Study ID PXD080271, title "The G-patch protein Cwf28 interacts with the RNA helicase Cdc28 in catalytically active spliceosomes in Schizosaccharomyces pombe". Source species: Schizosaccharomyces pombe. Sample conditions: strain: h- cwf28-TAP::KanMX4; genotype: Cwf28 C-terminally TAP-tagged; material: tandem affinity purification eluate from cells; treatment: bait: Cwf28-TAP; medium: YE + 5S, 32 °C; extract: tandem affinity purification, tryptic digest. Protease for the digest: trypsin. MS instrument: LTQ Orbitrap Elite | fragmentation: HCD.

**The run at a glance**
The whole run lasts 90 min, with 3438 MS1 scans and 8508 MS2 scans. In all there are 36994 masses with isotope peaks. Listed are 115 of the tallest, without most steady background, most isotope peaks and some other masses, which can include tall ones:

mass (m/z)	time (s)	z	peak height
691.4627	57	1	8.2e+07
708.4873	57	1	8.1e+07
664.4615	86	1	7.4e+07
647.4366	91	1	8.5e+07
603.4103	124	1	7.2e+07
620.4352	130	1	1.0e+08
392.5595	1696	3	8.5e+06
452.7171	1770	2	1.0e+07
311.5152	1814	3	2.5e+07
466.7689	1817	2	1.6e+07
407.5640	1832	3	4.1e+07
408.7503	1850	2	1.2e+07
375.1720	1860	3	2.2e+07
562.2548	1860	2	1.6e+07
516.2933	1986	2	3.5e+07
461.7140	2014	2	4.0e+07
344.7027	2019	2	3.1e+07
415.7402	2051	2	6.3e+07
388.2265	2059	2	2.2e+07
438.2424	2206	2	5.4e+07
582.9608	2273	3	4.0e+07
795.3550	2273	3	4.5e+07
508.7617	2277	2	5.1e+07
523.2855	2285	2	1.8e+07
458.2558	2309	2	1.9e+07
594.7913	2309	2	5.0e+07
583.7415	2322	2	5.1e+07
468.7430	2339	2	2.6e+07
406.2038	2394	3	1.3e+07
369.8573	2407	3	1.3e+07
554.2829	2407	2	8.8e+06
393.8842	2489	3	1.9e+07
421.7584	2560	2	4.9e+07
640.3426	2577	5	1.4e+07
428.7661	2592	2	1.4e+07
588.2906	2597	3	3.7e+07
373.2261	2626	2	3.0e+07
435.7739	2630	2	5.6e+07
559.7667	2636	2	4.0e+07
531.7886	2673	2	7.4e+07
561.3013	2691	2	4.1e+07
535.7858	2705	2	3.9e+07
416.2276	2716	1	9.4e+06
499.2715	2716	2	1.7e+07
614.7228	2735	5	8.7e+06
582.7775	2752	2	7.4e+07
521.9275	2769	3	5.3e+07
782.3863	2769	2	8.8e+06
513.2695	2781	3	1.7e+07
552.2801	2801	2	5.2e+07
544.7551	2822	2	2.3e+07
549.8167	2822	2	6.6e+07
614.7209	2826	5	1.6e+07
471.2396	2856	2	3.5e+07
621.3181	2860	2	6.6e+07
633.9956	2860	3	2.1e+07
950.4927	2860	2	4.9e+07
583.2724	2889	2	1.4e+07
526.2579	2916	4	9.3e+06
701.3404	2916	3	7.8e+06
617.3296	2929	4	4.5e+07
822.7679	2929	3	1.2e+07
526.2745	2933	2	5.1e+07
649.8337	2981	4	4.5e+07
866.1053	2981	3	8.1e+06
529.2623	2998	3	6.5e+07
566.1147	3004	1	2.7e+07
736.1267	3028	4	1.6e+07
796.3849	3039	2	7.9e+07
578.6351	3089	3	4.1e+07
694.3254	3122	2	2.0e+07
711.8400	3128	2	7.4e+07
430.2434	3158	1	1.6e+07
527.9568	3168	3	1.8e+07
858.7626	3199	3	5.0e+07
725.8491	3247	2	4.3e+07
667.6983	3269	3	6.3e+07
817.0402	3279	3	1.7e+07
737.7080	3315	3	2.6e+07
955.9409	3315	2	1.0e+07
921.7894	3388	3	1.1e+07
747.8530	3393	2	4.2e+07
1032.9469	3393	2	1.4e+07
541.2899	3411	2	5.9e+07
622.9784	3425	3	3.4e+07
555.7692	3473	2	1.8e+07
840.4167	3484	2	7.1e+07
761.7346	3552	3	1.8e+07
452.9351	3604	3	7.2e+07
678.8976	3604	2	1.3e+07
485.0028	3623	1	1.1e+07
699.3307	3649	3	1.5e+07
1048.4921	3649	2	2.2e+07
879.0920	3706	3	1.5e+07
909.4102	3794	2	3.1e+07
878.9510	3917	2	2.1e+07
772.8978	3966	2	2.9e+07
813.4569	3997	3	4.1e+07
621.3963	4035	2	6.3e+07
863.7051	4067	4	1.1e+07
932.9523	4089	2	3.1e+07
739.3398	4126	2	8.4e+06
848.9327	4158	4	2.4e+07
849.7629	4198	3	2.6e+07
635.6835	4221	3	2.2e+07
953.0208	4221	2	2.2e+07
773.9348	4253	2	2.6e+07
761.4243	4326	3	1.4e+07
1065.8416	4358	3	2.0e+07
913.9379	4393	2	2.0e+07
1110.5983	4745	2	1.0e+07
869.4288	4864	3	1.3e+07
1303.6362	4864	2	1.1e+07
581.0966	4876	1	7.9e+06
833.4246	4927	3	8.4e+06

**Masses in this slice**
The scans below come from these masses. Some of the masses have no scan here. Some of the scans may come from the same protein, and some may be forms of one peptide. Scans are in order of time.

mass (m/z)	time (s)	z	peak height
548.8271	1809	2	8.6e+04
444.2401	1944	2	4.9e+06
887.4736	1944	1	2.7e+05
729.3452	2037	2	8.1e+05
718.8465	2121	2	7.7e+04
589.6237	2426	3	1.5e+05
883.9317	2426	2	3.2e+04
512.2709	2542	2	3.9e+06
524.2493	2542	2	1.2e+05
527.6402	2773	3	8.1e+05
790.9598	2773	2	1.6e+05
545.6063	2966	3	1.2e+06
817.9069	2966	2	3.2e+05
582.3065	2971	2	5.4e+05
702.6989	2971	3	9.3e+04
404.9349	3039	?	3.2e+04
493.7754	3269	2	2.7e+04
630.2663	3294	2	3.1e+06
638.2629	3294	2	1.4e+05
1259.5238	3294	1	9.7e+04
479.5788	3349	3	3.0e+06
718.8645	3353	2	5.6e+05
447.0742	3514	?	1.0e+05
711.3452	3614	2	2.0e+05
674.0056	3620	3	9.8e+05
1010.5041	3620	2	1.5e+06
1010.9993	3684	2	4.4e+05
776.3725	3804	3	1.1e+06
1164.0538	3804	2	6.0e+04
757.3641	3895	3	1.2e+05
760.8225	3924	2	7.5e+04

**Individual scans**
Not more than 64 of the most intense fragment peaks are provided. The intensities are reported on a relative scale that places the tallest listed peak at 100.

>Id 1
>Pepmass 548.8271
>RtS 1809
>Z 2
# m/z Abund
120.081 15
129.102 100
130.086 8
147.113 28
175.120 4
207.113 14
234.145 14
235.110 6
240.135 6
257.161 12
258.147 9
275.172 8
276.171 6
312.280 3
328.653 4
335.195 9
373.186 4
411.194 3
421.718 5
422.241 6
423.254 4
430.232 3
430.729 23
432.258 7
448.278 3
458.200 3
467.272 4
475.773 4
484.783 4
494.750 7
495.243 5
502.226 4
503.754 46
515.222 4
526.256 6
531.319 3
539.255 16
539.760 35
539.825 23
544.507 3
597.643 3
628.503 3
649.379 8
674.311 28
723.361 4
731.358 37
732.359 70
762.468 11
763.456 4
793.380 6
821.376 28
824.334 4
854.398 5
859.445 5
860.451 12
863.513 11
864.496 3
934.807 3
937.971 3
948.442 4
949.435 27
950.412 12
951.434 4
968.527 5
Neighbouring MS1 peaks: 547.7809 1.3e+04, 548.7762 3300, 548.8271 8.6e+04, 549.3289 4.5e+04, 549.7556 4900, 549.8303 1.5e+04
Peak labels:
y1: 147.113
y2: 234.145
y3: 335.195
y4: 448.278
b5: 649.379
b6: 762.468
b7: 863.513
b7^2+: 432.258
b8^2+: 475.773
y1-H2O: 129.102
y1-NH3: 130.086
b7-H2O^2+: 423.254
precursor-H2O^2+: 539.825
Peptide call: IIREHLTSK
Estimated confidence: 95%
Also possible: -

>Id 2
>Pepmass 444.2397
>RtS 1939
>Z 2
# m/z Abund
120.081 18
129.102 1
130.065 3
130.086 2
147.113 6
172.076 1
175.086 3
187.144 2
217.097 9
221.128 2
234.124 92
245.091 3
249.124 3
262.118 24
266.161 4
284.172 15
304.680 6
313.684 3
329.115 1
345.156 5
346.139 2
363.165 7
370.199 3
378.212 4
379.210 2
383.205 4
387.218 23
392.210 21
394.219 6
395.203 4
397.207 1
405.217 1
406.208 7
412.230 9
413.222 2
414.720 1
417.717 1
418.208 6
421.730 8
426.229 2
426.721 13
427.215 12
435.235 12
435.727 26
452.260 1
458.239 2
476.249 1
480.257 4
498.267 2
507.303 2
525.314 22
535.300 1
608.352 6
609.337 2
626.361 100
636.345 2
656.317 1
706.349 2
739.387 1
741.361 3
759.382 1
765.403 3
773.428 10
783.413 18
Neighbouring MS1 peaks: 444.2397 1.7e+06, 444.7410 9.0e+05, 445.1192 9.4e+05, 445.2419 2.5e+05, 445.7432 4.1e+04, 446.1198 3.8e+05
Peak labels:
y1: 147.113
y2: 284.172
y3: 412.230
y4: 525.314
y5: 626.361
y5^2+: 313.684
y6: 773.428
y6^2+: 387.218
b2: 262.118
b3: 363.165
b4: 476.249
b6: 741.361
y1-H2O: 129.102
y1-NH3: 130.086
y2-H2O: 266.161
y3-H2O: 394.219
y3-NH3: 395.203
y4-H2O: 507.303
y5-H2O: 608.352
y5-NH3: 609.337
y5-H2O^2+: 304.680
y6-H2O^2+: 378.212
b2-NH3: 245.091
b3-H2O: 345.156
b3-NH3: 346.139
b4-H2O: 458.239
a2: 234.124
precursor-H2O^2+: 435.235
precursor-NH3^2+: 435.727
internal FT-CO: 221.128
internal FT: 249.124
internal IQH: 379.210
internal TIQH: 480.257
immonium F: 120.081
Peptide call: NFTIQHK
Estimated confidence: 99%
Also possible: -

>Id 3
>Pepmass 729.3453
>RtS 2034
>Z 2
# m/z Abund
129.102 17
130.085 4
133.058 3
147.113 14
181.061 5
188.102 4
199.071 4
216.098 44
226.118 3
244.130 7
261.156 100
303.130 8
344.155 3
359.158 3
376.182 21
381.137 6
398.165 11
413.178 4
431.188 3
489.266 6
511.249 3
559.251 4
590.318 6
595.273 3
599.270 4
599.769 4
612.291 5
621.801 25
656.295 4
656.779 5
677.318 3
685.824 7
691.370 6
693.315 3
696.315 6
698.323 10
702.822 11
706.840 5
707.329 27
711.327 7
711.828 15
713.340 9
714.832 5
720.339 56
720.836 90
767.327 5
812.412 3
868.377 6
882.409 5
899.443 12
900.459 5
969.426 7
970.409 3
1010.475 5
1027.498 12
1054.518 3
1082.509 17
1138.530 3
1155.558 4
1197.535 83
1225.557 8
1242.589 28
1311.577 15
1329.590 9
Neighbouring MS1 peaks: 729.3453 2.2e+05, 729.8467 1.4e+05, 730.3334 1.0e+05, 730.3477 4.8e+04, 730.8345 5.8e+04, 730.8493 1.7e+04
Peak labels: -
Peptide call: unidentified

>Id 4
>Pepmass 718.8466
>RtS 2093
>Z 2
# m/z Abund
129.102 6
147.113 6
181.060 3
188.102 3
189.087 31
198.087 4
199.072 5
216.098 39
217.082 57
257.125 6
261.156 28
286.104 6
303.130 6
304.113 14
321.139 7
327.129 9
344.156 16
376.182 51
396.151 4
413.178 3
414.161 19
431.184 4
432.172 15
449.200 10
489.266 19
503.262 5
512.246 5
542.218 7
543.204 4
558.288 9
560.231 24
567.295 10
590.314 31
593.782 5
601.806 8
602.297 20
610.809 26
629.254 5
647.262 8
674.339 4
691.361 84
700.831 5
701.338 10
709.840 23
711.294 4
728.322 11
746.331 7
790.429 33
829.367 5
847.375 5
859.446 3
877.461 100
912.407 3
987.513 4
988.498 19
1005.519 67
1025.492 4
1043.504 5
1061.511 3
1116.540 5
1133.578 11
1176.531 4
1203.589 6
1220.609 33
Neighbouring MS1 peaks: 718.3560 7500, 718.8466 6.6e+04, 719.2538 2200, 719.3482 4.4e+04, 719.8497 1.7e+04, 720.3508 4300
Peak labels:
y1: 147.113
y2: 261.156
y3: 376.182
y4: 489.266
y5: 590.314
y6: 691.361
y7: 790.429
y8: 877.461
y9: 1005.519
y9^2+: 503.262
y10: 1133.578
y10^2+: 567.295
y11: 1220.609
y11^2+: 610.809
b2: 217.082
b3: 304.113
b4: 432.172
b5: 560.231
b6: 647.262
b7: 746.331
b8: 847.375
b10: 1061.511
b11: 1176.531
y1-H2O: 129.102
y6-NH3: 674.339
y8-H2O: 859.446
y9-H2O: 987.513
y9-NH3: 988.498
y10-H2O^2+: 558.288
y11-NH3: 1203.589
y11-H2O^2+: 601.806
y11-NH3^2+: 602.297
b2-H2O: 199.072
b3-H2O: 286.104
b4-H2O: 414.161
b5-H2O: 542.218
b5-NH3: 543.204
b6-H2O: 629.254
b7-H2O: 728.322
b8-H2O: 829.367
b10-H2O: 1043.504
a2: 189.087
precursor-H2O^2+: 709.840
internal SQ-CO: 188.102
internal SQ-H2O: 198.087
internal SQ: 216.098
internal QQ: 257.125
internal SQQ: 344.156
Peptide call: SQ(deam)SQQSVTTIDNK
Estimated confidence: 98%
Also possible: -

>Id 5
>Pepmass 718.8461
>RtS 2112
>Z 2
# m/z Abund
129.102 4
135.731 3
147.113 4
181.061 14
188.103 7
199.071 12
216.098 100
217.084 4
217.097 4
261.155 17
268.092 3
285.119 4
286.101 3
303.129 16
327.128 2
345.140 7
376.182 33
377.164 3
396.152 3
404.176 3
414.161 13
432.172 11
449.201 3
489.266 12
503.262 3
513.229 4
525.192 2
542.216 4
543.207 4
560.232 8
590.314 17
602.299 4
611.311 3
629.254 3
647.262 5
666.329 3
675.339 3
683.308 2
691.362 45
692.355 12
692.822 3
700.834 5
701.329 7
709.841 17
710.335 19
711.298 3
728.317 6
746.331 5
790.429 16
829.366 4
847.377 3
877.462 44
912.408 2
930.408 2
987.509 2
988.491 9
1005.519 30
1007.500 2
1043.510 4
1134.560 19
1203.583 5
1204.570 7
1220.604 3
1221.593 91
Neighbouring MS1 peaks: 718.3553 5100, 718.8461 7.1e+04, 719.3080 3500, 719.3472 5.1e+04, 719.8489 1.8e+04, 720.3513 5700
The same precursor as scan 4 and at about the same time. A modification may sit on another residue here, which would move the fragments between the two sites. Recurring here: scan 4's y3, y4, y5, y6, y7, y8, y9 and y9^2+.
Peak labels:
y1: 147.113
y2: 261.155
y3: 376.182
y4: 489.266
y5: 590.314
y6: 691.362
y7: 790.429
y8: 877.462
y9: 1005.519
y9^2+: 503.262
y10: 1134.560
y11: 1221.593
b2: 216.098
b3: 303.129
b4: 432.172
b5: 560.232
b6: 647.262
b7: 746.331
b8: 847.377
y1-H2O: 129.102
y9-H2O: 987.509
y9-NH3: 988.491
y11-H2O: 1203.583
y11-NH3: 1204.570
y11-H2O^2+: 602.299
y12-H2O^2+: 666.329
b2-NH3: 199.071
b3-H2O: 285.119
b3-NH3: 286.101
b4-H2O: 414.161
b5-H2O: 542.216
b5-NH3: 543.207
b6-H2O: 629.254
b7-H2O: 728.317
b8-H2O: 829.366
b9-H2O: 930.408
a2: 188.103
a4: 404.176
precursor-H2O^2+: 709.841
precursor-NH3^2+: 710.335
internal SQ(deam): 217.084
internal QSQ(deam)-H2O: 327.128
internal QSQ(deam): 345.140
Peptide call: SQSQ(deam)QSVTTIDNK
Estimated confidence: 99%
Also possible: -

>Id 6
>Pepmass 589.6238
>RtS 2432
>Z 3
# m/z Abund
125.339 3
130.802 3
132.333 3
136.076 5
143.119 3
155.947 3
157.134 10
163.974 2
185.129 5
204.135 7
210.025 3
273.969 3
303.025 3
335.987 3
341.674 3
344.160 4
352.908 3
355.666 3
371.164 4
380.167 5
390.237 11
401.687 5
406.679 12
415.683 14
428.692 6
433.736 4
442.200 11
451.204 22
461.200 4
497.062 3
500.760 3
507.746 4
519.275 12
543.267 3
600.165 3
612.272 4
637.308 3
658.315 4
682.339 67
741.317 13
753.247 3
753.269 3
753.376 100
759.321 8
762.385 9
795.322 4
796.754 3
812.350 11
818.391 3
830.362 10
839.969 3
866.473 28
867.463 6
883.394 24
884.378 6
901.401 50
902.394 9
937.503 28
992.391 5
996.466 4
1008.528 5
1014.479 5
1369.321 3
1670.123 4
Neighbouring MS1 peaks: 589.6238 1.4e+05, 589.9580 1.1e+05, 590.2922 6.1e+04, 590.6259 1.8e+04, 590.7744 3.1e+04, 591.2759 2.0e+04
Peak labels:
y2: 204.135
y4: 390.237
y5: 519.275
y6: 682.339
y6^2+: 341.674
y7: 753.376
y8: 866.473
y8^2+: 433.736
y9: 937.503
y10: 1008.528
y15^2+: 762.385
b7: 759.321
b7^2+: 380.167
b8: 830.362
b8^2+: 415.683
b9: 901.401
b9^2+: 451.204
b10: 1014.479
b10^2+: 507.746
b11^2+: 543.267
b6-H2O: 612.272
b7-H2O: 741.317
b7-H2O^2+: 371.164
b8-H2O: 812.350
b8-H2O^2+: 406.679
b9-H2O: 883.394
b9-NH3: 884.378
b9-H2O^2+: 442.200
b10-H2O: 996.466
internal AI-CO: 157.134
internal AI: 185.129
immonium Y: 136.076
Peptide call: ENGKSNEAAIAYESVGK
Estimated confidence: 99%
Also possible: -

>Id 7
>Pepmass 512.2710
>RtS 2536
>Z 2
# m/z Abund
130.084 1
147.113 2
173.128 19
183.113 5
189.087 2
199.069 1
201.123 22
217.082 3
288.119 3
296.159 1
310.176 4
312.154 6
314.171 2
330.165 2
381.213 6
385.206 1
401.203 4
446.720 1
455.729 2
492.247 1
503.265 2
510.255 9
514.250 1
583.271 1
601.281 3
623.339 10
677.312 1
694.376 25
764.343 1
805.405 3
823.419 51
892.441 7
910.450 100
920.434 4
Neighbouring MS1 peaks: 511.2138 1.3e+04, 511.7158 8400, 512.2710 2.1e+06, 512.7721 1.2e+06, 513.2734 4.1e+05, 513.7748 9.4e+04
Peak labels:
y1: 147.113
y2: 310.176
y3: 381.213
y4: 510.255
y5: 623.339
y6: 694.376
y7: 823.419
y8: 910.450
y8^2+: 455.729
b2: 201.123
b3: 330.165
b4: 401.203
y1-NH3: 130.084
y4-H2O: 492.247
y7-H2O: 805.405
y8-H2O: 892.441
y8-H2O^2+: 446.720
b2-H2O: 183.113
b3-H2O: 312.154
a2: 173.128
precursor-H2O^2+: 503.265
internal SE-CO: 189.087
internal SE-H2O: 199.069
internal SE: 217.082
internal SEA: 288.119
internal EAI-H2O: 296.159
internal EAI: 314.171
internal AIEA: 385.206
Peptide call: ISEAIEAYK
Estimated confidence: 99%
Also possible: -

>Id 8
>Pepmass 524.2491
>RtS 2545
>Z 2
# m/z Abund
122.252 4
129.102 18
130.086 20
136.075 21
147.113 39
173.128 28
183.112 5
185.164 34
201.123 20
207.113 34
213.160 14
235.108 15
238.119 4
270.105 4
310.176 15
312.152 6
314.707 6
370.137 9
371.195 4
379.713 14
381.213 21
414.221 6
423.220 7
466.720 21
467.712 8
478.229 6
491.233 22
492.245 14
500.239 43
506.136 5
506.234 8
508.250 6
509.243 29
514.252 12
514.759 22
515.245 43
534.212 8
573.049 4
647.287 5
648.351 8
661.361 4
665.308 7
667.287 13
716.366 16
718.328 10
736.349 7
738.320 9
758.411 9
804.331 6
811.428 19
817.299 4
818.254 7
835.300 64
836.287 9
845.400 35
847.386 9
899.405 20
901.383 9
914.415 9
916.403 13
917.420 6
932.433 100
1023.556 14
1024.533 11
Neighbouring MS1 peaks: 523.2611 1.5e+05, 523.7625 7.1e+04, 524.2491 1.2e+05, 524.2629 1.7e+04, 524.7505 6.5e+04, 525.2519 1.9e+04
Compared with scan 7, the neutral mass is about 23.96 Da heavier. Shared peaks include that scan's b2, y1, y2 and y3. Moved by the same mass, divided by the ion's charge: scan 7's y4 to 534.212, y5 to 647.287, y6 to 718.328, y7 to 847.386, y8^2+ to 467.712.
Peak labels:
y1: 147.113
y2: 310.176
y3: 381.213
y4: 534.212
y5: 647.287
y6: 718.328
y7: 847.386
y8^2+: 467.712
b2: 201.123
b6: 667.287
b7: 738.320
b8: 901.383
y1-H2O: 129.102
y1-NH3: 130.086
y8-H2O: 916.403
b2-H2O: 183.112
b3-H2O: 312.152
a2: 173.128
precursor-H2O^2+: 515.245
immonium Y: 136.075
Peptide call: ISEAIEAYK and an aluminium ion in place of three protons (+23.958 Da), position not fixed by the fragments
Estimated confidence: 90%
Also possible: -

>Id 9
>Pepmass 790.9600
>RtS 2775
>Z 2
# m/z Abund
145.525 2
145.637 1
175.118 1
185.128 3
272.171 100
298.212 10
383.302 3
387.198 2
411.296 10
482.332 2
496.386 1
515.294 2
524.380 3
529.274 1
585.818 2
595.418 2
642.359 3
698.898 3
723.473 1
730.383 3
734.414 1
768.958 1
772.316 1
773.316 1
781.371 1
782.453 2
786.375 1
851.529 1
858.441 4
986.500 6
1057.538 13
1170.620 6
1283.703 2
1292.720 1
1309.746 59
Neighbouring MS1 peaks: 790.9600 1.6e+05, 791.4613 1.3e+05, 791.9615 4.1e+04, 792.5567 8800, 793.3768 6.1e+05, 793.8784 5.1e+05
Peak labels:
y1: 175.118
y2: 272.171
y3: 387.198
y4: 515.294
y6: 730.383
y7: 858.441
y8: 986.500
y9: 1057.538
y9^2+: 529.274
y10: 1170.620
y10^2+: 585.818
y11: 1283.703
y11^2+: 642.359
y12^2+: 698.898
y13^2+: 734.414
b2: 185.128
b3: 298.212
b4: 411.296
b5: 524.380
b6: 595.418
b7: 723.473
b8: 851.529
b12: 1309.746
b12-NH3: 1292.720
a4: 383.302
a5: 496.386
precursor-NH3^2+: 782.453
Peptide call: LALLIAQQSQKDPR
Estimated confidence: 99%
Also possible: -

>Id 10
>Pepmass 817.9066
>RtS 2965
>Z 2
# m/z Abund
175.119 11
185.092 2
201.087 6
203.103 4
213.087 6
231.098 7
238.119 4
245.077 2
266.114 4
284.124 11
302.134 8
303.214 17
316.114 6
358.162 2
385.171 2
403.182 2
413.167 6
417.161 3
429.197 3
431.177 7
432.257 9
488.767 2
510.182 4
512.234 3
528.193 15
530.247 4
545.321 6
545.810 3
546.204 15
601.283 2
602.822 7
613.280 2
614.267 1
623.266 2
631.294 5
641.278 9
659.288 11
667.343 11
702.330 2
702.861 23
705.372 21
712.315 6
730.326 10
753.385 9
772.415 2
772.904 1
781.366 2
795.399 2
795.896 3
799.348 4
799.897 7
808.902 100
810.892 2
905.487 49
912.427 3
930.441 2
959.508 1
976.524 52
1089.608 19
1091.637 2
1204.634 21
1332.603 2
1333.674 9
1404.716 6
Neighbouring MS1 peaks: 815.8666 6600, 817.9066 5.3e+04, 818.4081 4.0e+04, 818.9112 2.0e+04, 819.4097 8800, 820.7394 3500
Peak labels:
y1: 175.119
y2: 303.214
y3: 432.257
y5: 705.372
y7: 905.487
y8: 976.524
y8^2+: 488.767
y9: 1089.608
y10: 1204.634
y10^2+: 602.822
y11: 1333.674
y11^2+: 667.343
y12: 1404.716
y12^2+: 702.861
y13^2+: 753.385
b2: 231.098
b3: 302.134
b4: 431.177
b5: 546.204
b6: 659.288
b7: 730.326
b9: 930.441
b12: 1332.603
b2-H2O: 213.087
b3-H2O: 284.124
b4-H2O: 413.167
b5-H2O: 528.193
b6-H2O: 641.278
b7-H2O: 712.315
b8-H2O: 799.348
b9-H2O: 912.427
a2: 203.103
a4: 403.182
a6: 631.294
a7: 702.330
precursor-H2O^2+: 808.902
internal AE: 201.087
internal ED: 245.077
internal AED: 316.114
internal EDL: 358.162
internal TAED: 417.161
internal AEDL: 429.197
Peptide call: ETAEDLASLC(cam)IEKR
Estimated confidence: 99%
Also possible: -

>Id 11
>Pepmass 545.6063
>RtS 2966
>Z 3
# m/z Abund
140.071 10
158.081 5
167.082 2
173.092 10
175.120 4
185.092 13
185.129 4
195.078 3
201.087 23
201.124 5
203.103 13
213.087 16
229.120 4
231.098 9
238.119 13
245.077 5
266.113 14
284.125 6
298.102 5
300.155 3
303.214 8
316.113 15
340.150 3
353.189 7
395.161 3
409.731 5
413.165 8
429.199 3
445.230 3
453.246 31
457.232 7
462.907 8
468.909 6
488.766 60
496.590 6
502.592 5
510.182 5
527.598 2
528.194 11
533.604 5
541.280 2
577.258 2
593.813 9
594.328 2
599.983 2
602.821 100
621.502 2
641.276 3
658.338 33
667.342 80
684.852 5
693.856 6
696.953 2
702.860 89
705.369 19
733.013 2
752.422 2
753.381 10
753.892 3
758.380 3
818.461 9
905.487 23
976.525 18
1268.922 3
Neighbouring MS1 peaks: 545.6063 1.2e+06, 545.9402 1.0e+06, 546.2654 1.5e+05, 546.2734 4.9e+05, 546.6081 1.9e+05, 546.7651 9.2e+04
Same neutral mass as scan 10, in a different charge state and at about the same time. Shared peaks include scan 10's y5, y7, y8, y8^2+, y10^2+, y11^2+, y12^2+ and y13^2+.
Peak labels:
y1: 175.120
y2: 303.214
y5: 705.369
y5^2+: 353.189
y6: 818.461
y6^2+: 409.731
y7: 905.487
y7^2+: 453.246
y8: 976.525
y8^2+: 488.766
y10^2+: 602.821
y11^2+: 667.342
y11^3+: 445.230
y12^2+: 702.860
y12^3+: 468.909
y13^2+: 753.381
y13^3+: 502.592
b2: 231.098
y10-H2O^2+: 593.813
y11-H2O^2+: 658.338
y12-H2O^2+: 693.856
b2-H2O: 213.087
b3-H2O: 284.125
b4-H2O: 413.165
b5-H2O: 528.194
b6-H2O: 641.276
a2: 203.103
internal TA: 173.092
internal LA: 185.129
internal AE: 201.087
internal SL: 201.124
internal DL: 229.120
internal ED: 245.077
internal AED-H2O: 298.102
internal DLA: 300.155
internal AED: 316.113
internal AEDL: 429.199
Peptide call: ETAEDLASLC(cam)IEKR
Estimated confidence: 99%
Also possible: -

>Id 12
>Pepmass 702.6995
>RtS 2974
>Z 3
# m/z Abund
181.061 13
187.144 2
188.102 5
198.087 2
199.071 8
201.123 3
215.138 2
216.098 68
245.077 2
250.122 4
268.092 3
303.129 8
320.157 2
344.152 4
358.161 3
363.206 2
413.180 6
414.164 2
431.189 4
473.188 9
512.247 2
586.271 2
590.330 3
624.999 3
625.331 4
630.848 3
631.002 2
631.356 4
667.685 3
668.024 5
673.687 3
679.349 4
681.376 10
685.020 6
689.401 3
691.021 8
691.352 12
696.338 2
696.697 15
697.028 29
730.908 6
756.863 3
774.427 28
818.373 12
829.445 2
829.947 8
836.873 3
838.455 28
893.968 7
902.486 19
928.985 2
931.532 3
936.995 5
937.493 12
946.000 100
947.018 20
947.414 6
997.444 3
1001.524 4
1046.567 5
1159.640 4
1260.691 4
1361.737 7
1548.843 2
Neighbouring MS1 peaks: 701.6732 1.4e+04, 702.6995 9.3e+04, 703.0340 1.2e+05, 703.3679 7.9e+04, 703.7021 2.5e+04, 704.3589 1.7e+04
Peak labels:
y2: 250.122
y3: 363.206
y5: 590.330
y6: 689.401
y8: 931.532
y9: 1046.567
y10: 1159.640
y11: 1260.691
y11^2+: 630.848
y12: 1361.737
y12^2+: 681.376
y13^2+: 730.908
y14^2+: 774.427
y15^2+: 838.455
y16^2+: 902.486
y17^2+: 946.000
y17^3+: 631.002
y18^3+: 673.687
b2: 216.098
b3: 303.129
b4: 431.189
b17^2+: 928.985
y15-H2O^2+: 829.445
y15-NH3^2+: 829.947
y16-NH3^2+: 893.968
y17-H2O^2+: 936.995
y17-NH3^2+: 937.493
y18-NH3^2+: 1001.524
b2-H2O: 198.087
b2-NH3: 199.071
b4-H2O: 413.180
b4-NH3: 414.164
a2: 188.102
precursor-H2O^3+: 696.697
precursor-NH3^3+: 697.028
internal TI-CO: 187.144
internal VT: 201.123
internal TI: 215.138
Peptide call: SQSQQSVTTIDNKVNLLCK
Estimated confidence: 99%
Also possible: -

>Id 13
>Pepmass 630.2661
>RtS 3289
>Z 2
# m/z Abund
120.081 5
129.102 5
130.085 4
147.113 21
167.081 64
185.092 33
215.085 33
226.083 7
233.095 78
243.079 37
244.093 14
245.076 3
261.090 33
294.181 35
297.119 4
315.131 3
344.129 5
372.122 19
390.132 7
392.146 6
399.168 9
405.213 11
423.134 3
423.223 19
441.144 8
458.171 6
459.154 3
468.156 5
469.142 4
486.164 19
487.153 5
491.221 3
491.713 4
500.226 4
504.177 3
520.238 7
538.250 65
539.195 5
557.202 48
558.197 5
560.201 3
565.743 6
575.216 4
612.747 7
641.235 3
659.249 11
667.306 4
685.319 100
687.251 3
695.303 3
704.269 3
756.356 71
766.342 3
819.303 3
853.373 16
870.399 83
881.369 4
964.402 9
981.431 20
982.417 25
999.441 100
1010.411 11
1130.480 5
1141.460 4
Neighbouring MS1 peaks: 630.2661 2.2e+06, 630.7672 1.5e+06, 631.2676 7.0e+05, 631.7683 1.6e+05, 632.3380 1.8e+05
Peak labels:
y1: 147.113
y2: 294.181
y3: 423.223
y4: 538.250
y5: 685.319
y6: 756.356
y7: 870.399
y8: 999.441
y8^2+: 500.226
y9: 1130.480
y9^2+: 565.743
b2: 261.090
b3: 390.132
b4: 504.177
b5: 575.216
y1-H2O: 129.102
y1-NH3: 130.085
y3-H2O: 405.213
y4-H2O: 520.238
y5-H2O: 667.306
y7-NH3: 853.373
y8-H2O: 981.431
y8-NH3: 982.417
y8-H2O^2+: 491.221
y8-NH3^2+: 491.713
b2-H2O: 243.079
b3-H2O: 372.122
b4-H2O: 486.164
b4-NH3: 487.153
b5-H2O: 557.202
b6-H2O: 704.269
b7-H2O: 819.303
a2: 233.095
internal EN-H2O: 226.083
internal EN: 244.093
internal DE: 245.076
internal ENA-H2O: 297.119
internal ENA: 315.131
internal FDE: 392.146
immonium F: 120.081
Peptide call: EMENAFDEFK
Estimated confidence: 99%
Also possible: -

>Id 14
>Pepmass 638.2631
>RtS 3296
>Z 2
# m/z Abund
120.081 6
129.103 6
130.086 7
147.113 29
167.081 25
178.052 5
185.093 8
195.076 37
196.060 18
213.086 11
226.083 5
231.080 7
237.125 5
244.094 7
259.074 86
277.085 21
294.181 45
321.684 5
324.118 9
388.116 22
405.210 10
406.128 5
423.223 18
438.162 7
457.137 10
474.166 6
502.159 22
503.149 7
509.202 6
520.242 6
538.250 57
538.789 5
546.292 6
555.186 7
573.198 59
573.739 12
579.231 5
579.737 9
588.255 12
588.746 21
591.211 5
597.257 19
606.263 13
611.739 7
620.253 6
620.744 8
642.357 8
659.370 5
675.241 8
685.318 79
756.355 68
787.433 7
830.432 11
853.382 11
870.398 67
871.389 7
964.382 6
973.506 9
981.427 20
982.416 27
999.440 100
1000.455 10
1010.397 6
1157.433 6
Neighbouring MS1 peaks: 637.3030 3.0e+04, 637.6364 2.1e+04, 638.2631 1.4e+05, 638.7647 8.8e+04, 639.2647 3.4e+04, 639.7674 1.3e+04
Relative to scan 13, this peptide measures about 15.99 Da heavier. Recurring here: scan 13's y1, y2, y3, y4, y5, y6, y7 and y8. Shifted by that mass, divided by the ion's charge: scan 13's b2 to 277.085, b3 to 406.128, b5 to 591.211, y9^2+ to 573.739.
Peak labels:
y1: 147.113
y2: 294.181
y3: 423.223
y4: 538.250
y5: 685.318
y6: 756.355
y7: 870.398
y8: 999.440
y9^2+: 573.739
b2: 277.085
b3: 406.128
b5: 591.211
y1-H2O: 129.103
y1-NH3: 130.086
y3-H2O: 405.210
y4-H2O: 520.242
y8-H2O: 981.427
y8-NH3: 982.416
b2-CH4SO: 213.086
b2-H2O: 259.074
b3-H2O: 388.116
b4-H2O: 502.159
b4-NH3: 503.149
b5-H2O: 573.198
precursor-CH4SO^2+: 606.263
internal EN-H2O: 226.083
internal EN: 244.094
immonium F: 120.081
Peptide call: EM(ox)ENAFDEFK
Estimated confidence: 99%
Also possible: -

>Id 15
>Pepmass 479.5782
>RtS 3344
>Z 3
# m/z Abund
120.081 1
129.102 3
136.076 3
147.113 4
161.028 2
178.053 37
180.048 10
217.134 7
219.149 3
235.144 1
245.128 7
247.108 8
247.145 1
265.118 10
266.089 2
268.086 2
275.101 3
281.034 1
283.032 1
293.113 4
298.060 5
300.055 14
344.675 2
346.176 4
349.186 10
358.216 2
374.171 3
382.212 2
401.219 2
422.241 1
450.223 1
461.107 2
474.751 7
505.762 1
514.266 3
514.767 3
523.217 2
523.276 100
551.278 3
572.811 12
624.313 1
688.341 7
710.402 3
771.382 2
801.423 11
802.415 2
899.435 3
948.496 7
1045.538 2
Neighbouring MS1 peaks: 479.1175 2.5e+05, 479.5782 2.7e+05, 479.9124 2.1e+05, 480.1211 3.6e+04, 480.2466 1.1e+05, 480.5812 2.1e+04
Peak labels:
y1: 147.113
y3: 422.241
y4: 551.278
y5: 688.341
y5^2+: 344.675
y6: 801.423
y6^2+: 401.219
y7: 948.496
y7^2+: 474.751
y8: 1045.538
y8^2+: 523.276
y8^3+: 349.186
y9^2+: 572.811
y9^3+: 382.212
b2: 293.113
y1-H2O: 129.102
y8-H2O^2+: 514.266
y8-NH3^2+: 514.767
b2-H2O: 275.101
b3-H2O: 374.171
a2: 265.118
internal PF-CO: 217.134
internal PF: 245.128
internal PFLHE: 624.313
internal PFLHEF: 771.382
immonium F: 120.081
immonium Y: 136.076
Peptide call: EYVPFLHEFQK
Estimated confidence: 99%
Also possible: -

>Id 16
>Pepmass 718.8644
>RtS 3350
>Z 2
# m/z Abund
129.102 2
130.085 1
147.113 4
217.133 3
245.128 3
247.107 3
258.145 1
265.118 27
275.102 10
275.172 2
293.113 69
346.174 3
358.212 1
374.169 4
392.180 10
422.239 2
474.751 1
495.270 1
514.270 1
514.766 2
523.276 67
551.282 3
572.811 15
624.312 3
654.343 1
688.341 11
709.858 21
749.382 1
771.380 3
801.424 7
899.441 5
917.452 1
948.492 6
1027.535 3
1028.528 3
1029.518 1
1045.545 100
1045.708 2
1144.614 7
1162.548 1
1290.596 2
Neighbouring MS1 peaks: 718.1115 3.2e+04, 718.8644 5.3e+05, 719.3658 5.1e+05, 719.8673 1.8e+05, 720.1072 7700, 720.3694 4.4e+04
Same neutral mass as scan 15, at another charge and at about the same time. Recurring here: scan 15's y4, y5, y6, y7, y7^2+, y8, y8^2+ and y9^2+.
Peak labels:
y1: 147.113
y2: 275.172
y3: 422.239
y4: 551.282
y5: 688.341
y6: 801.424
y7: 948.492
y7^2+: 474.751
y8: 1045.545
y8^2+: 523.276
y9: 1144.614
y9^2+: 572.811
y10^2+: 654.343
b2: 293.113
b3: 392.180
b6: 749.382
b9: 1162.548
y1-H2O: 129.102
y1-NH3: 130.085
y2-NH3: 258.145
y8-H2O: 1027.535
y8-NH3: 1028.528
y8-H2O^2+: 514.270
y8-NH3^2+: 514.766
b2-H2O: 275.102
b3-H2O: 374.169
a2: 265.118
precursor-H2O^2+: 709.858
internal PF-CO: 217.133
internal PF: 245.128
internal PFL: 358.212
internal PFLH: 495.270
internal PFLHE: 624.312
internal PFLHEF: 771.380
Peptide call: EYVPFLHEFQK
Estimated confidence: 99%
Also possible: -

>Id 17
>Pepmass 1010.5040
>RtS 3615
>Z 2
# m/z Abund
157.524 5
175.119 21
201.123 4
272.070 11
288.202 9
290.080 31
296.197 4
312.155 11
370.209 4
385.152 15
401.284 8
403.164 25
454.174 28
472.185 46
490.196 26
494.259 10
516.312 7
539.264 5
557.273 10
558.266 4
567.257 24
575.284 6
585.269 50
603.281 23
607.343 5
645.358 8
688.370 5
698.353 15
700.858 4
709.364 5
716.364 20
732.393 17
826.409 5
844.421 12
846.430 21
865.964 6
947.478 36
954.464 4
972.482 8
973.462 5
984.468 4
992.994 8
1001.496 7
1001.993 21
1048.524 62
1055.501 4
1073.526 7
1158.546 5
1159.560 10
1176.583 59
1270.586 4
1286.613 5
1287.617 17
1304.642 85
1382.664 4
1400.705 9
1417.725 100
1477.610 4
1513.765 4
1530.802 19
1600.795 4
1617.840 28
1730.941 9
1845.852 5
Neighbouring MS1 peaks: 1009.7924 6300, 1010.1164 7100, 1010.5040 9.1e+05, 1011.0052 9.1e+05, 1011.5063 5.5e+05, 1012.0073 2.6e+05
Peak labels:
y1: 175.119
y2: 288.202
y3: 401.284
y4: 516.312
y5: 645.358
y6: 732.393
y7: 846.430
y8: 947.478
y9: 1048.524
y10: 1176.583
y11: 1304.642
y12: 1417.725
y12^2+: 709.364
y13: 1530.802
y14: 1617.840
y15^2+: 865.964
b2: 290.080
b3: 403.164
b4: 490.196
b5: 603.281
b6: 716.364
b7: 844.421
b8: 972.482
b9: 1073.526
y10-NH3: 1159.560
y11-NH3: 1287.617
y12-NH3: 1400.705
y12-NH3^2+: 700.858
b2-H2O: 272.070
b3-H2O: 385.152
b4-H2O: 472.185
b5-H2O: 585.269
b6-H2O: 698.353
b7-H2O: 826.409
b8-H2O: 954.464
a5: 575.284
a6: 688.370
precursor-H2O^2+: 1001.496
precursor-NH3^2+: 1001.993
internal LS: 201.123
internal LQQ: 370.209
Peptide call: EC(cam)LSILQQTTNSEDLIR
Estimated confidence: 99%
Also possible: -

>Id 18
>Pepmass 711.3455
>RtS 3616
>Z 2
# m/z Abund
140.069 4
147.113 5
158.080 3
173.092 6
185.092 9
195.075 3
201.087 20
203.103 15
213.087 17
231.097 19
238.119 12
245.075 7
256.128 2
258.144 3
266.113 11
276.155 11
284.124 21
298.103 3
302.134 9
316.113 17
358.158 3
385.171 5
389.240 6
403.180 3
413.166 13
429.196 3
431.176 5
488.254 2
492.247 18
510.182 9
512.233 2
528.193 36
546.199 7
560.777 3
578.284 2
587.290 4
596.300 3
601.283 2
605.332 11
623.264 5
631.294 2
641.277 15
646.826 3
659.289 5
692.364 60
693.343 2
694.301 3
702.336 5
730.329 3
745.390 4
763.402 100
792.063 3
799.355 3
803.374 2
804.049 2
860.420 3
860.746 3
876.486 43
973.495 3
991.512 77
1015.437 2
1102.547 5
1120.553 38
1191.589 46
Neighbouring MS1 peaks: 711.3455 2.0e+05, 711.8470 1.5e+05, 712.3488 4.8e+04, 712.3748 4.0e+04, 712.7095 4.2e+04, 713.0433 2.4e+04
Compared with scan 11, the neutral mass is about 213.12 Da lighter. Recurring here: that scan's b2. Shifted by that mass, divided by the ion's charge: scan 11's y5 to 492.247 (y4 here), y6 to 605.332 (y5 here), y7 to 692.364 (y6 here), y8 to 763.402 (y7 here), y11^2+ to 560.777 (y10^2+ here).
Peak labels:
y1: 147.113
y2: 276.155
y3: 389.240
y4: 492.247
y5: 605.332
y6: 692.364
y7: 763.402
y8: 876.486
y9: 991.512
y10: 1120.553
y10^2+: 560.777
y11: 1191.589
y11^2+: 596.300
y12^2+: 646.826
b2: 231.097
b3: 302.134
b4: 431.176
b5: 546.199
b6: 659.289
b7: 730.329
y2-H2O: 258.144
y7-H2O: 745.390
y9-H2O: 973.495
y10-H2O: 1102.547
y11-H2O^2+: 587.290
b2-H2O: 213.087
b3-H2O: 284.124
b4-H2O: 413.166
b5-H2O: 528.193
b6-H2O: 641.277
b10-H2O: 1015.437
a2: 203.103
a4: 403.180
a6: 631.294
precursor-H2O^2+: 702.336
internal TA: 173.092
internal AE: 201.087
internal ED: 245.075
internal AED-H2O: 298.103
internal AED: 316.113
internal EDL: 358.158
internal AEDL: 429.196
Peptide call: ETAEDLASLCIEK
Estimated confidence: 99%
Also possible: -

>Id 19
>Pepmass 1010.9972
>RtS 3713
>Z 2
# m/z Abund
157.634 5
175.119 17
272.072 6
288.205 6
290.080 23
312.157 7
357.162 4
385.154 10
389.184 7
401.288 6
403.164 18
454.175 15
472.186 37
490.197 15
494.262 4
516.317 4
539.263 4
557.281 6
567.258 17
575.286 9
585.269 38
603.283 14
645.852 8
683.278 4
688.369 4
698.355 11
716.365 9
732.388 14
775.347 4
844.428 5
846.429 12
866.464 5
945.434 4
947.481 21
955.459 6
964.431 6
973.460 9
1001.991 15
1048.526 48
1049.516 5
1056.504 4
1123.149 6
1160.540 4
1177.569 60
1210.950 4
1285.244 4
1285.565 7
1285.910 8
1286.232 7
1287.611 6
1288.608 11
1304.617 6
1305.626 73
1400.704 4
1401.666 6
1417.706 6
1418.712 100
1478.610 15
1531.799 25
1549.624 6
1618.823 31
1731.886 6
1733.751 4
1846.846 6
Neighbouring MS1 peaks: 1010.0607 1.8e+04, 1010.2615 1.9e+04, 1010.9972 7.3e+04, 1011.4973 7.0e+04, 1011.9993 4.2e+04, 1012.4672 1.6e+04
Compared with scan 17, this peptide measures about 0.99 Da heavier. Shared peaks include that scan's y1, y2, y3, y4, y6, y7, y8 and y9. Moved by the same mass: scan 17's b8 to 973.460, y10 to 1177.569, y11 to 1305.626, y12 to 1418.712, y13 to 1531.799.
Peak labels:
y1: 175.119
y2: 288.205
y3: 401.288
y4: 516.317
y6: 732.388
y7: 846.429
y8: 947.481
y9: 1048.526
y10: 1177.569
y11: 1305.626
y12: 1418.712
y13: 1531.799
y14: 1618.823
y15: 1731.886
y15^2+: 866.464
b2: 290.080
b3: 403.164
b4: 490.197
b5: 603.283
b6: 716.365
b7: 844.428
b8: 973.460
b16: 1846.846
y10-NH3: 1160.540
y11-H2O: 1287.611
y11-NH3: 1288.608
y12-H2O: 1400.704
y12-NH3: 1401.666
b2-H2O: 272.072
b3-H2O: 385.154
b4-H2O: 472.186
b5-H2O: 585.269
b6-H2O: 698.355
b8-H2O: 955.459
b9-H2O: 1056.504
a5: 575.286
a6: 688.369
precursor-H2O^2+: 1001.991
Peptide call: EC(cam)LSILQQ(deam)TTNSEDLIR
Estimated confidence: 99%
Also possible: -

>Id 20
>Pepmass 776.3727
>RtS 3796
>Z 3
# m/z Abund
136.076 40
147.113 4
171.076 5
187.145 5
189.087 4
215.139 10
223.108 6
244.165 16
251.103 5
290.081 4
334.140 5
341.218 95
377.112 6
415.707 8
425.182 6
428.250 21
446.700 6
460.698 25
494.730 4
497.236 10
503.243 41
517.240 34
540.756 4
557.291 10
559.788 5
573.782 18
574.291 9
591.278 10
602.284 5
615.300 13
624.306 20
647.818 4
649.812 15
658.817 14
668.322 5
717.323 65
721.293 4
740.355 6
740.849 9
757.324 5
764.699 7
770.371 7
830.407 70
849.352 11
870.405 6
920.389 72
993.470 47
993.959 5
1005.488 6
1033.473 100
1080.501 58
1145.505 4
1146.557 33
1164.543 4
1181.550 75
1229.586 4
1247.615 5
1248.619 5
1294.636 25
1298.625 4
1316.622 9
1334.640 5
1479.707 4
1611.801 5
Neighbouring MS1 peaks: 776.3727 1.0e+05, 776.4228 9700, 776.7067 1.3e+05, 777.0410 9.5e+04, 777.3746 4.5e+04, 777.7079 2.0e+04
Peak labels:
y1: 147.113
y2: 244.165
y3: 341.218
y4: 428.250
y5: 557.291
y6: 717.323
y7: 830.407
y7^2+: 415.707
y8: 993.470
y8^2+: 497.236
y9: 1080.501
y9^2+: 540.756
y10: 1181.550
y10^2+: 591.278
y11: 1294.636
y11^2+: 647.818
b6: 721.293
b7: 849.352
b7^2+: 425.182
b8: 920.389
b8^2+: 460.698
b9: 1033.473
b9^2+: 517.240
b10: 1146.557
b10^2+: 573.782
b11: 1247.615
b11^2+: 624.306
b12: 1334.640
b11-H2O: 1229.586
b11-H2O^2+: 615.300
b12-H2O: 1316.622
b12-H2O^2+: 658.817
b13-H2O^2+: 740.355
precursor-H2O^3+: 770.371
internal TS-H2O: 171.076
internal IT-CO: 187.145
internal TS: 189.087
internal IT: 215.139
internal SY-CO: 223.108
internal SY: 251.103
internal C(cam)E: 290.081
internal C(cam)ES: 377.112
immonium Y: 136.076
b11 13C: 1248.619
Peptide call: YGDTHFQAIITSYLC(cam)ESPPK
Estimated confidence: 99%
Also possible: -

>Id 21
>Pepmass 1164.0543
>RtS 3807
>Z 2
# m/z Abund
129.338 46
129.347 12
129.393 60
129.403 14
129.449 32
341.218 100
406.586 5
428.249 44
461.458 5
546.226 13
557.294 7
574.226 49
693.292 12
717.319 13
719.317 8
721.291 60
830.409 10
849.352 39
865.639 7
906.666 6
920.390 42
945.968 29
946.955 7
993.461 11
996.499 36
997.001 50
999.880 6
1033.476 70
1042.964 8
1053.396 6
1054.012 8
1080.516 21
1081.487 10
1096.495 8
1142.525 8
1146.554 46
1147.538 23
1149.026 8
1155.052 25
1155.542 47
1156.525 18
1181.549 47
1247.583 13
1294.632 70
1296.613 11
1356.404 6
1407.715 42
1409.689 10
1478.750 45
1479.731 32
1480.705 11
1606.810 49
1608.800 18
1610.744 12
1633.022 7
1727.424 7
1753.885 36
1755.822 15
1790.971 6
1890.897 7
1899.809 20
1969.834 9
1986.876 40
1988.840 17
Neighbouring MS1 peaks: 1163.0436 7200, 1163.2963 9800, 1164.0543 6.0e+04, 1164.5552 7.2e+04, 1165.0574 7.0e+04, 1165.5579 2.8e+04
The same neutral mass as scan 20, in a different charge state and at about the same time. Recurring here: that scan's y4, y5, y6, y7, y8, y9, y10 and y11.
Peak labels:
y3: 341.218
y4: 428.249
y5: 557.294
y6: 717.319
y7: 830.409
y8: 993.461
y9: 1080.516
y10: 1181.549
y11: 1294.632
y12: 1407.715
y13: 1478.750
y14: 1606.810
y15: 1753.885
y16^2+: 945.968
y17^2+: 996.499
y18^2+: 1054.012
b5: 574.226
b6: 721.291
b7: 849.352
b8: 920.390
b9: 1033.476
b10: 1146.554
b17: 1986.876
b17-NH3: 1969.834
a5: 546.226
precursor-H2O^2+: 1155.052
precursor-NH3^2+: 1155.542
y17^2+ 13C: 997.001
Peptide call: YGDTHFQAIITSYLC(cam)ESPPK
Estimated confidence: 99%
Also possible: -

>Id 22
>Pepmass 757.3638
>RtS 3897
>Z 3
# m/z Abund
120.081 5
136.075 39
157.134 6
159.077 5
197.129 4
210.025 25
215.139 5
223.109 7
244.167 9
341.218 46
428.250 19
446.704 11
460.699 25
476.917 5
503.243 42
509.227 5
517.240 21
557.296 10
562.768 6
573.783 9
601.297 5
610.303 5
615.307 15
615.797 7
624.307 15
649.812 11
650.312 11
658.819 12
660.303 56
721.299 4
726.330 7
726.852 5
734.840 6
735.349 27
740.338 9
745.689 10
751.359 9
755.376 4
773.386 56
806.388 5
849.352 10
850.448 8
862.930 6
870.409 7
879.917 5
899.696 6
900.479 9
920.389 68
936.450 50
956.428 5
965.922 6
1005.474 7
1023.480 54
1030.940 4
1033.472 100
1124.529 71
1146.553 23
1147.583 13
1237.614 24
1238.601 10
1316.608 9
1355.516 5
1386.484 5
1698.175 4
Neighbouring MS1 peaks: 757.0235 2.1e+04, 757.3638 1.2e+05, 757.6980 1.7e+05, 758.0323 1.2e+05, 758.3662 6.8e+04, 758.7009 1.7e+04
Relative to scan 21, the neutral mass is about 57.02 Da lighter. The peaks in common include scan 21's b6, b7, b8, b9, b10, y3, y4 and y5. Shifted by that mass: scan 21's y6 to 660.303, y7 to 773.386, y8 to 936.450, y9 to 1023.480, y10 to 1124.529.
Peak labels:
y2: 244.167
y3: 341.218
y4: 428.250
y5: 557.296
y6: 660.303
y7: 773.386
y8: 936.450
y9: 1023.480
y10: 1124.529
y10^2+: 562.768
y11: 1237.614
b6: 721.299
b7: 849.352
b8: 920.389
b8^2+: 460.699
b9: 1033.472
b9^2+: 517.240
b10: 1146.553
b10^2+: 573.783
b11^2+: 624.307
y7-H2O: 755.376
y9-H2O: 1005.474
y9-H2O^2+: 503.243
y11-H2O^2+: 610.303
b11-H2O^2+: 615.307
b11-NH3^2+: 615.797
b12-H2O^2+: 658.819
b17-H2O^2+: 956.428
precursor-H2O^3+: 751.359
internal IT-H2O: 197.129
internal IT: 215.139
immonium F: 120.081
immonium Y: 136.075
Peptide call: YGDTHFQAIITSYLCESPPK
Estimated confidence: 99%
Also possible: -

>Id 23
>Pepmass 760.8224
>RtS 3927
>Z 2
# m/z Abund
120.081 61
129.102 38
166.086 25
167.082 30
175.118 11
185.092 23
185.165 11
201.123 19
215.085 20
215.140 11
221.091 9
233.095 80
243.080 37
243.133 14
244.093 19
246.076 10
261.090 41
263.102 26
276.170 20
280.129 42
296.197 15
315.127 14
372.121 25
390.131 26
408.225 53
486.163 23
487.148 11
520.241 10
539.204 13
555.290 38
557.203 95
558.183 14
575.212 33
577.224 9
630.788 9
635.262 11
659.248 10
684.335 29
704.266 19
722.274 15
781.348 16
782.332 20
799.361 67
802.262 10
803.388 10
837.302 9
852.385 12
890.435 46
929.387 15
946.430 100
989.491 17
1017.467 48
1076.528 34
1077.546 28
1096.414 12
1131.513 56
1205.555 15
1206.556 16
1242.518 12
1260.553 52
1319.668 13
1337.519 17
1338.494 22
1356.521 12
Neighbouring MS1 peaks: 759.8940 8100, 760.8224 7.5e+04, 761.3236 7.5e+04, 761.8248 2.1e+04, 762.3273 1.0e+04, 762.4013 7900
Against scan 13, this peptide measures about 261.11 Da heavier. The peaks in common include that scan's b2, b3 and b5. Shifted by that mass: that scan's y1 to 408.225 (y3 here), y2 to 555.290 (y4 here), y3 to 684.335 (y5 here), y4 to 799.361 (y6 here), y5 to 946.430 (y7 here).
Peak labels:
y1: 166.086
y2: 280.129
y3: 408.225
y4: 555.290
y5: 684.335
y6: 799.361
y7: 946.430
y8: 1017.467
y9: 1131.513
y10: 1260.553
b2: 261.090
b3: 390.131
b5: 575.212
b6: 722.274
b7: 837.302
y2-NH3: 263.102
y6-H2O: 781.348
y6-NH3: 782.332
b2-H2O: 243.080
b3-H2O: 372.121
b4-H2O: 486.163
b4-NH3: 487.148
b5-H2O: 557.203
b5-NH3: 558.183
b6-H2O: 704.266
a2: 233.095
internal EN: 244.093
internal FK: 276.170
internal ENA: 315.127
internal DEFK: 520.241
immonium F: 120.081
Peptide call: EMENAFDEFKNF
Estimated confidence: 99%
Also possible: -

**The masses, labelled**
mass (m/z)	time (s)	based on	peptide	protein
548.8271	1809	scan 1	IIREHLTSK	elp1
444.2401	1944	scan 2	NFTIQHK	elp1
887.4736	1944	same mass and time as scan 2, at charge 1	NFTIQHK	elp1
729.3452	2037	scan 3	no label	-
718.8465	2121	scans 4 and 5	SQSQ(deam)QSVTTIDNK	elp1
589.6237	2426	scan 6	ENGKSNEAAIAYESVGK	elp1
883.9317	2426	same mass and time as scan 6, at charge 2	ENGKSNEAAIAYESVGK	elp1
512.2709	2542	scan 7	ISEAIEAYK	elp1
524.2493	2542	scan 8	ISEAIEAYK and an aluminium ion in place of three protons (+23.958 Da), position not fixed by the fragments	elp1
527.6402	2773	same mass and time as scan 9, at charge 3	LALLIAQQSQKDPR	elp1
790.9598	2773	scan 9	LALLIAQQSQKDPR	elp1
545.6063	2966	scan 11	ETAEDLASLC(cam)IEKR	elp1
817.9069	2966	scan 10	ETAEDLASLC(cam)IEKR	elp1
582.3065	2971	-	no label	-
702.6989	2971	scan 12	SQSQQSVTTIDNKVNLLCK	elp1
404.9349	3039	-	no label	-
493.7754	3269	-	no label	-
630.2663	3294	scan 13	EMENAFDEFK	elp1
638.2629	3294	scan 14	EM(ox)ENAFDEFK	elp1
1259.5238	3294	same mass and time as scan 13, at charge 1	EMENAFDEFK	elp1
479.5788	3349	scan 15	EYVPFLHEFQK	elp1
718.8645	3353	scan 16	EYVPFLHEFQK	elp1
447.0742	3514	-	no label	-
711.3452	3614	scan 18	ETAEDLASLCIEK	elp1
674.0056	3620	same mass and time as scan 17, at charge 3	EC(cam)LSILQQTTNSEDLIR	elp1
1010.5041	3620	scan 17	EC(cam)LSILQQTTNSEDLIR	elp1
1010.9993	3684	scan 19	EC(cam)LSILQQ(deam)TTNSEDLIR	elp1
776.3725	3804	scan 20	YGDTHFQAIITSYLC(cam)ESPPK	elp1
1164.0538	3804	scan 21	YGDTHFQAIITSYLC(cam)ESPPK	elp1
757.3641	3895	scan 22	YGDTHFQAIITSYLCESPPK	elp1
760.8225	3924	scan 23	EMENAFDEFKNF	elp1

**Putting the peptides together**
- Scans 1, 2, 4, 5, 6, 7, 8, 9, 10, 11, 12, 13, 14, 15, 16, 17, 18, 19, 20, 21, 22 and 23: 14 peptides of Elongator complex protein 1 (elp1, O59704). These scans cover residues 753-800, 847-871, 897-913, 942-967 and 974-1004 of its 1253 residues.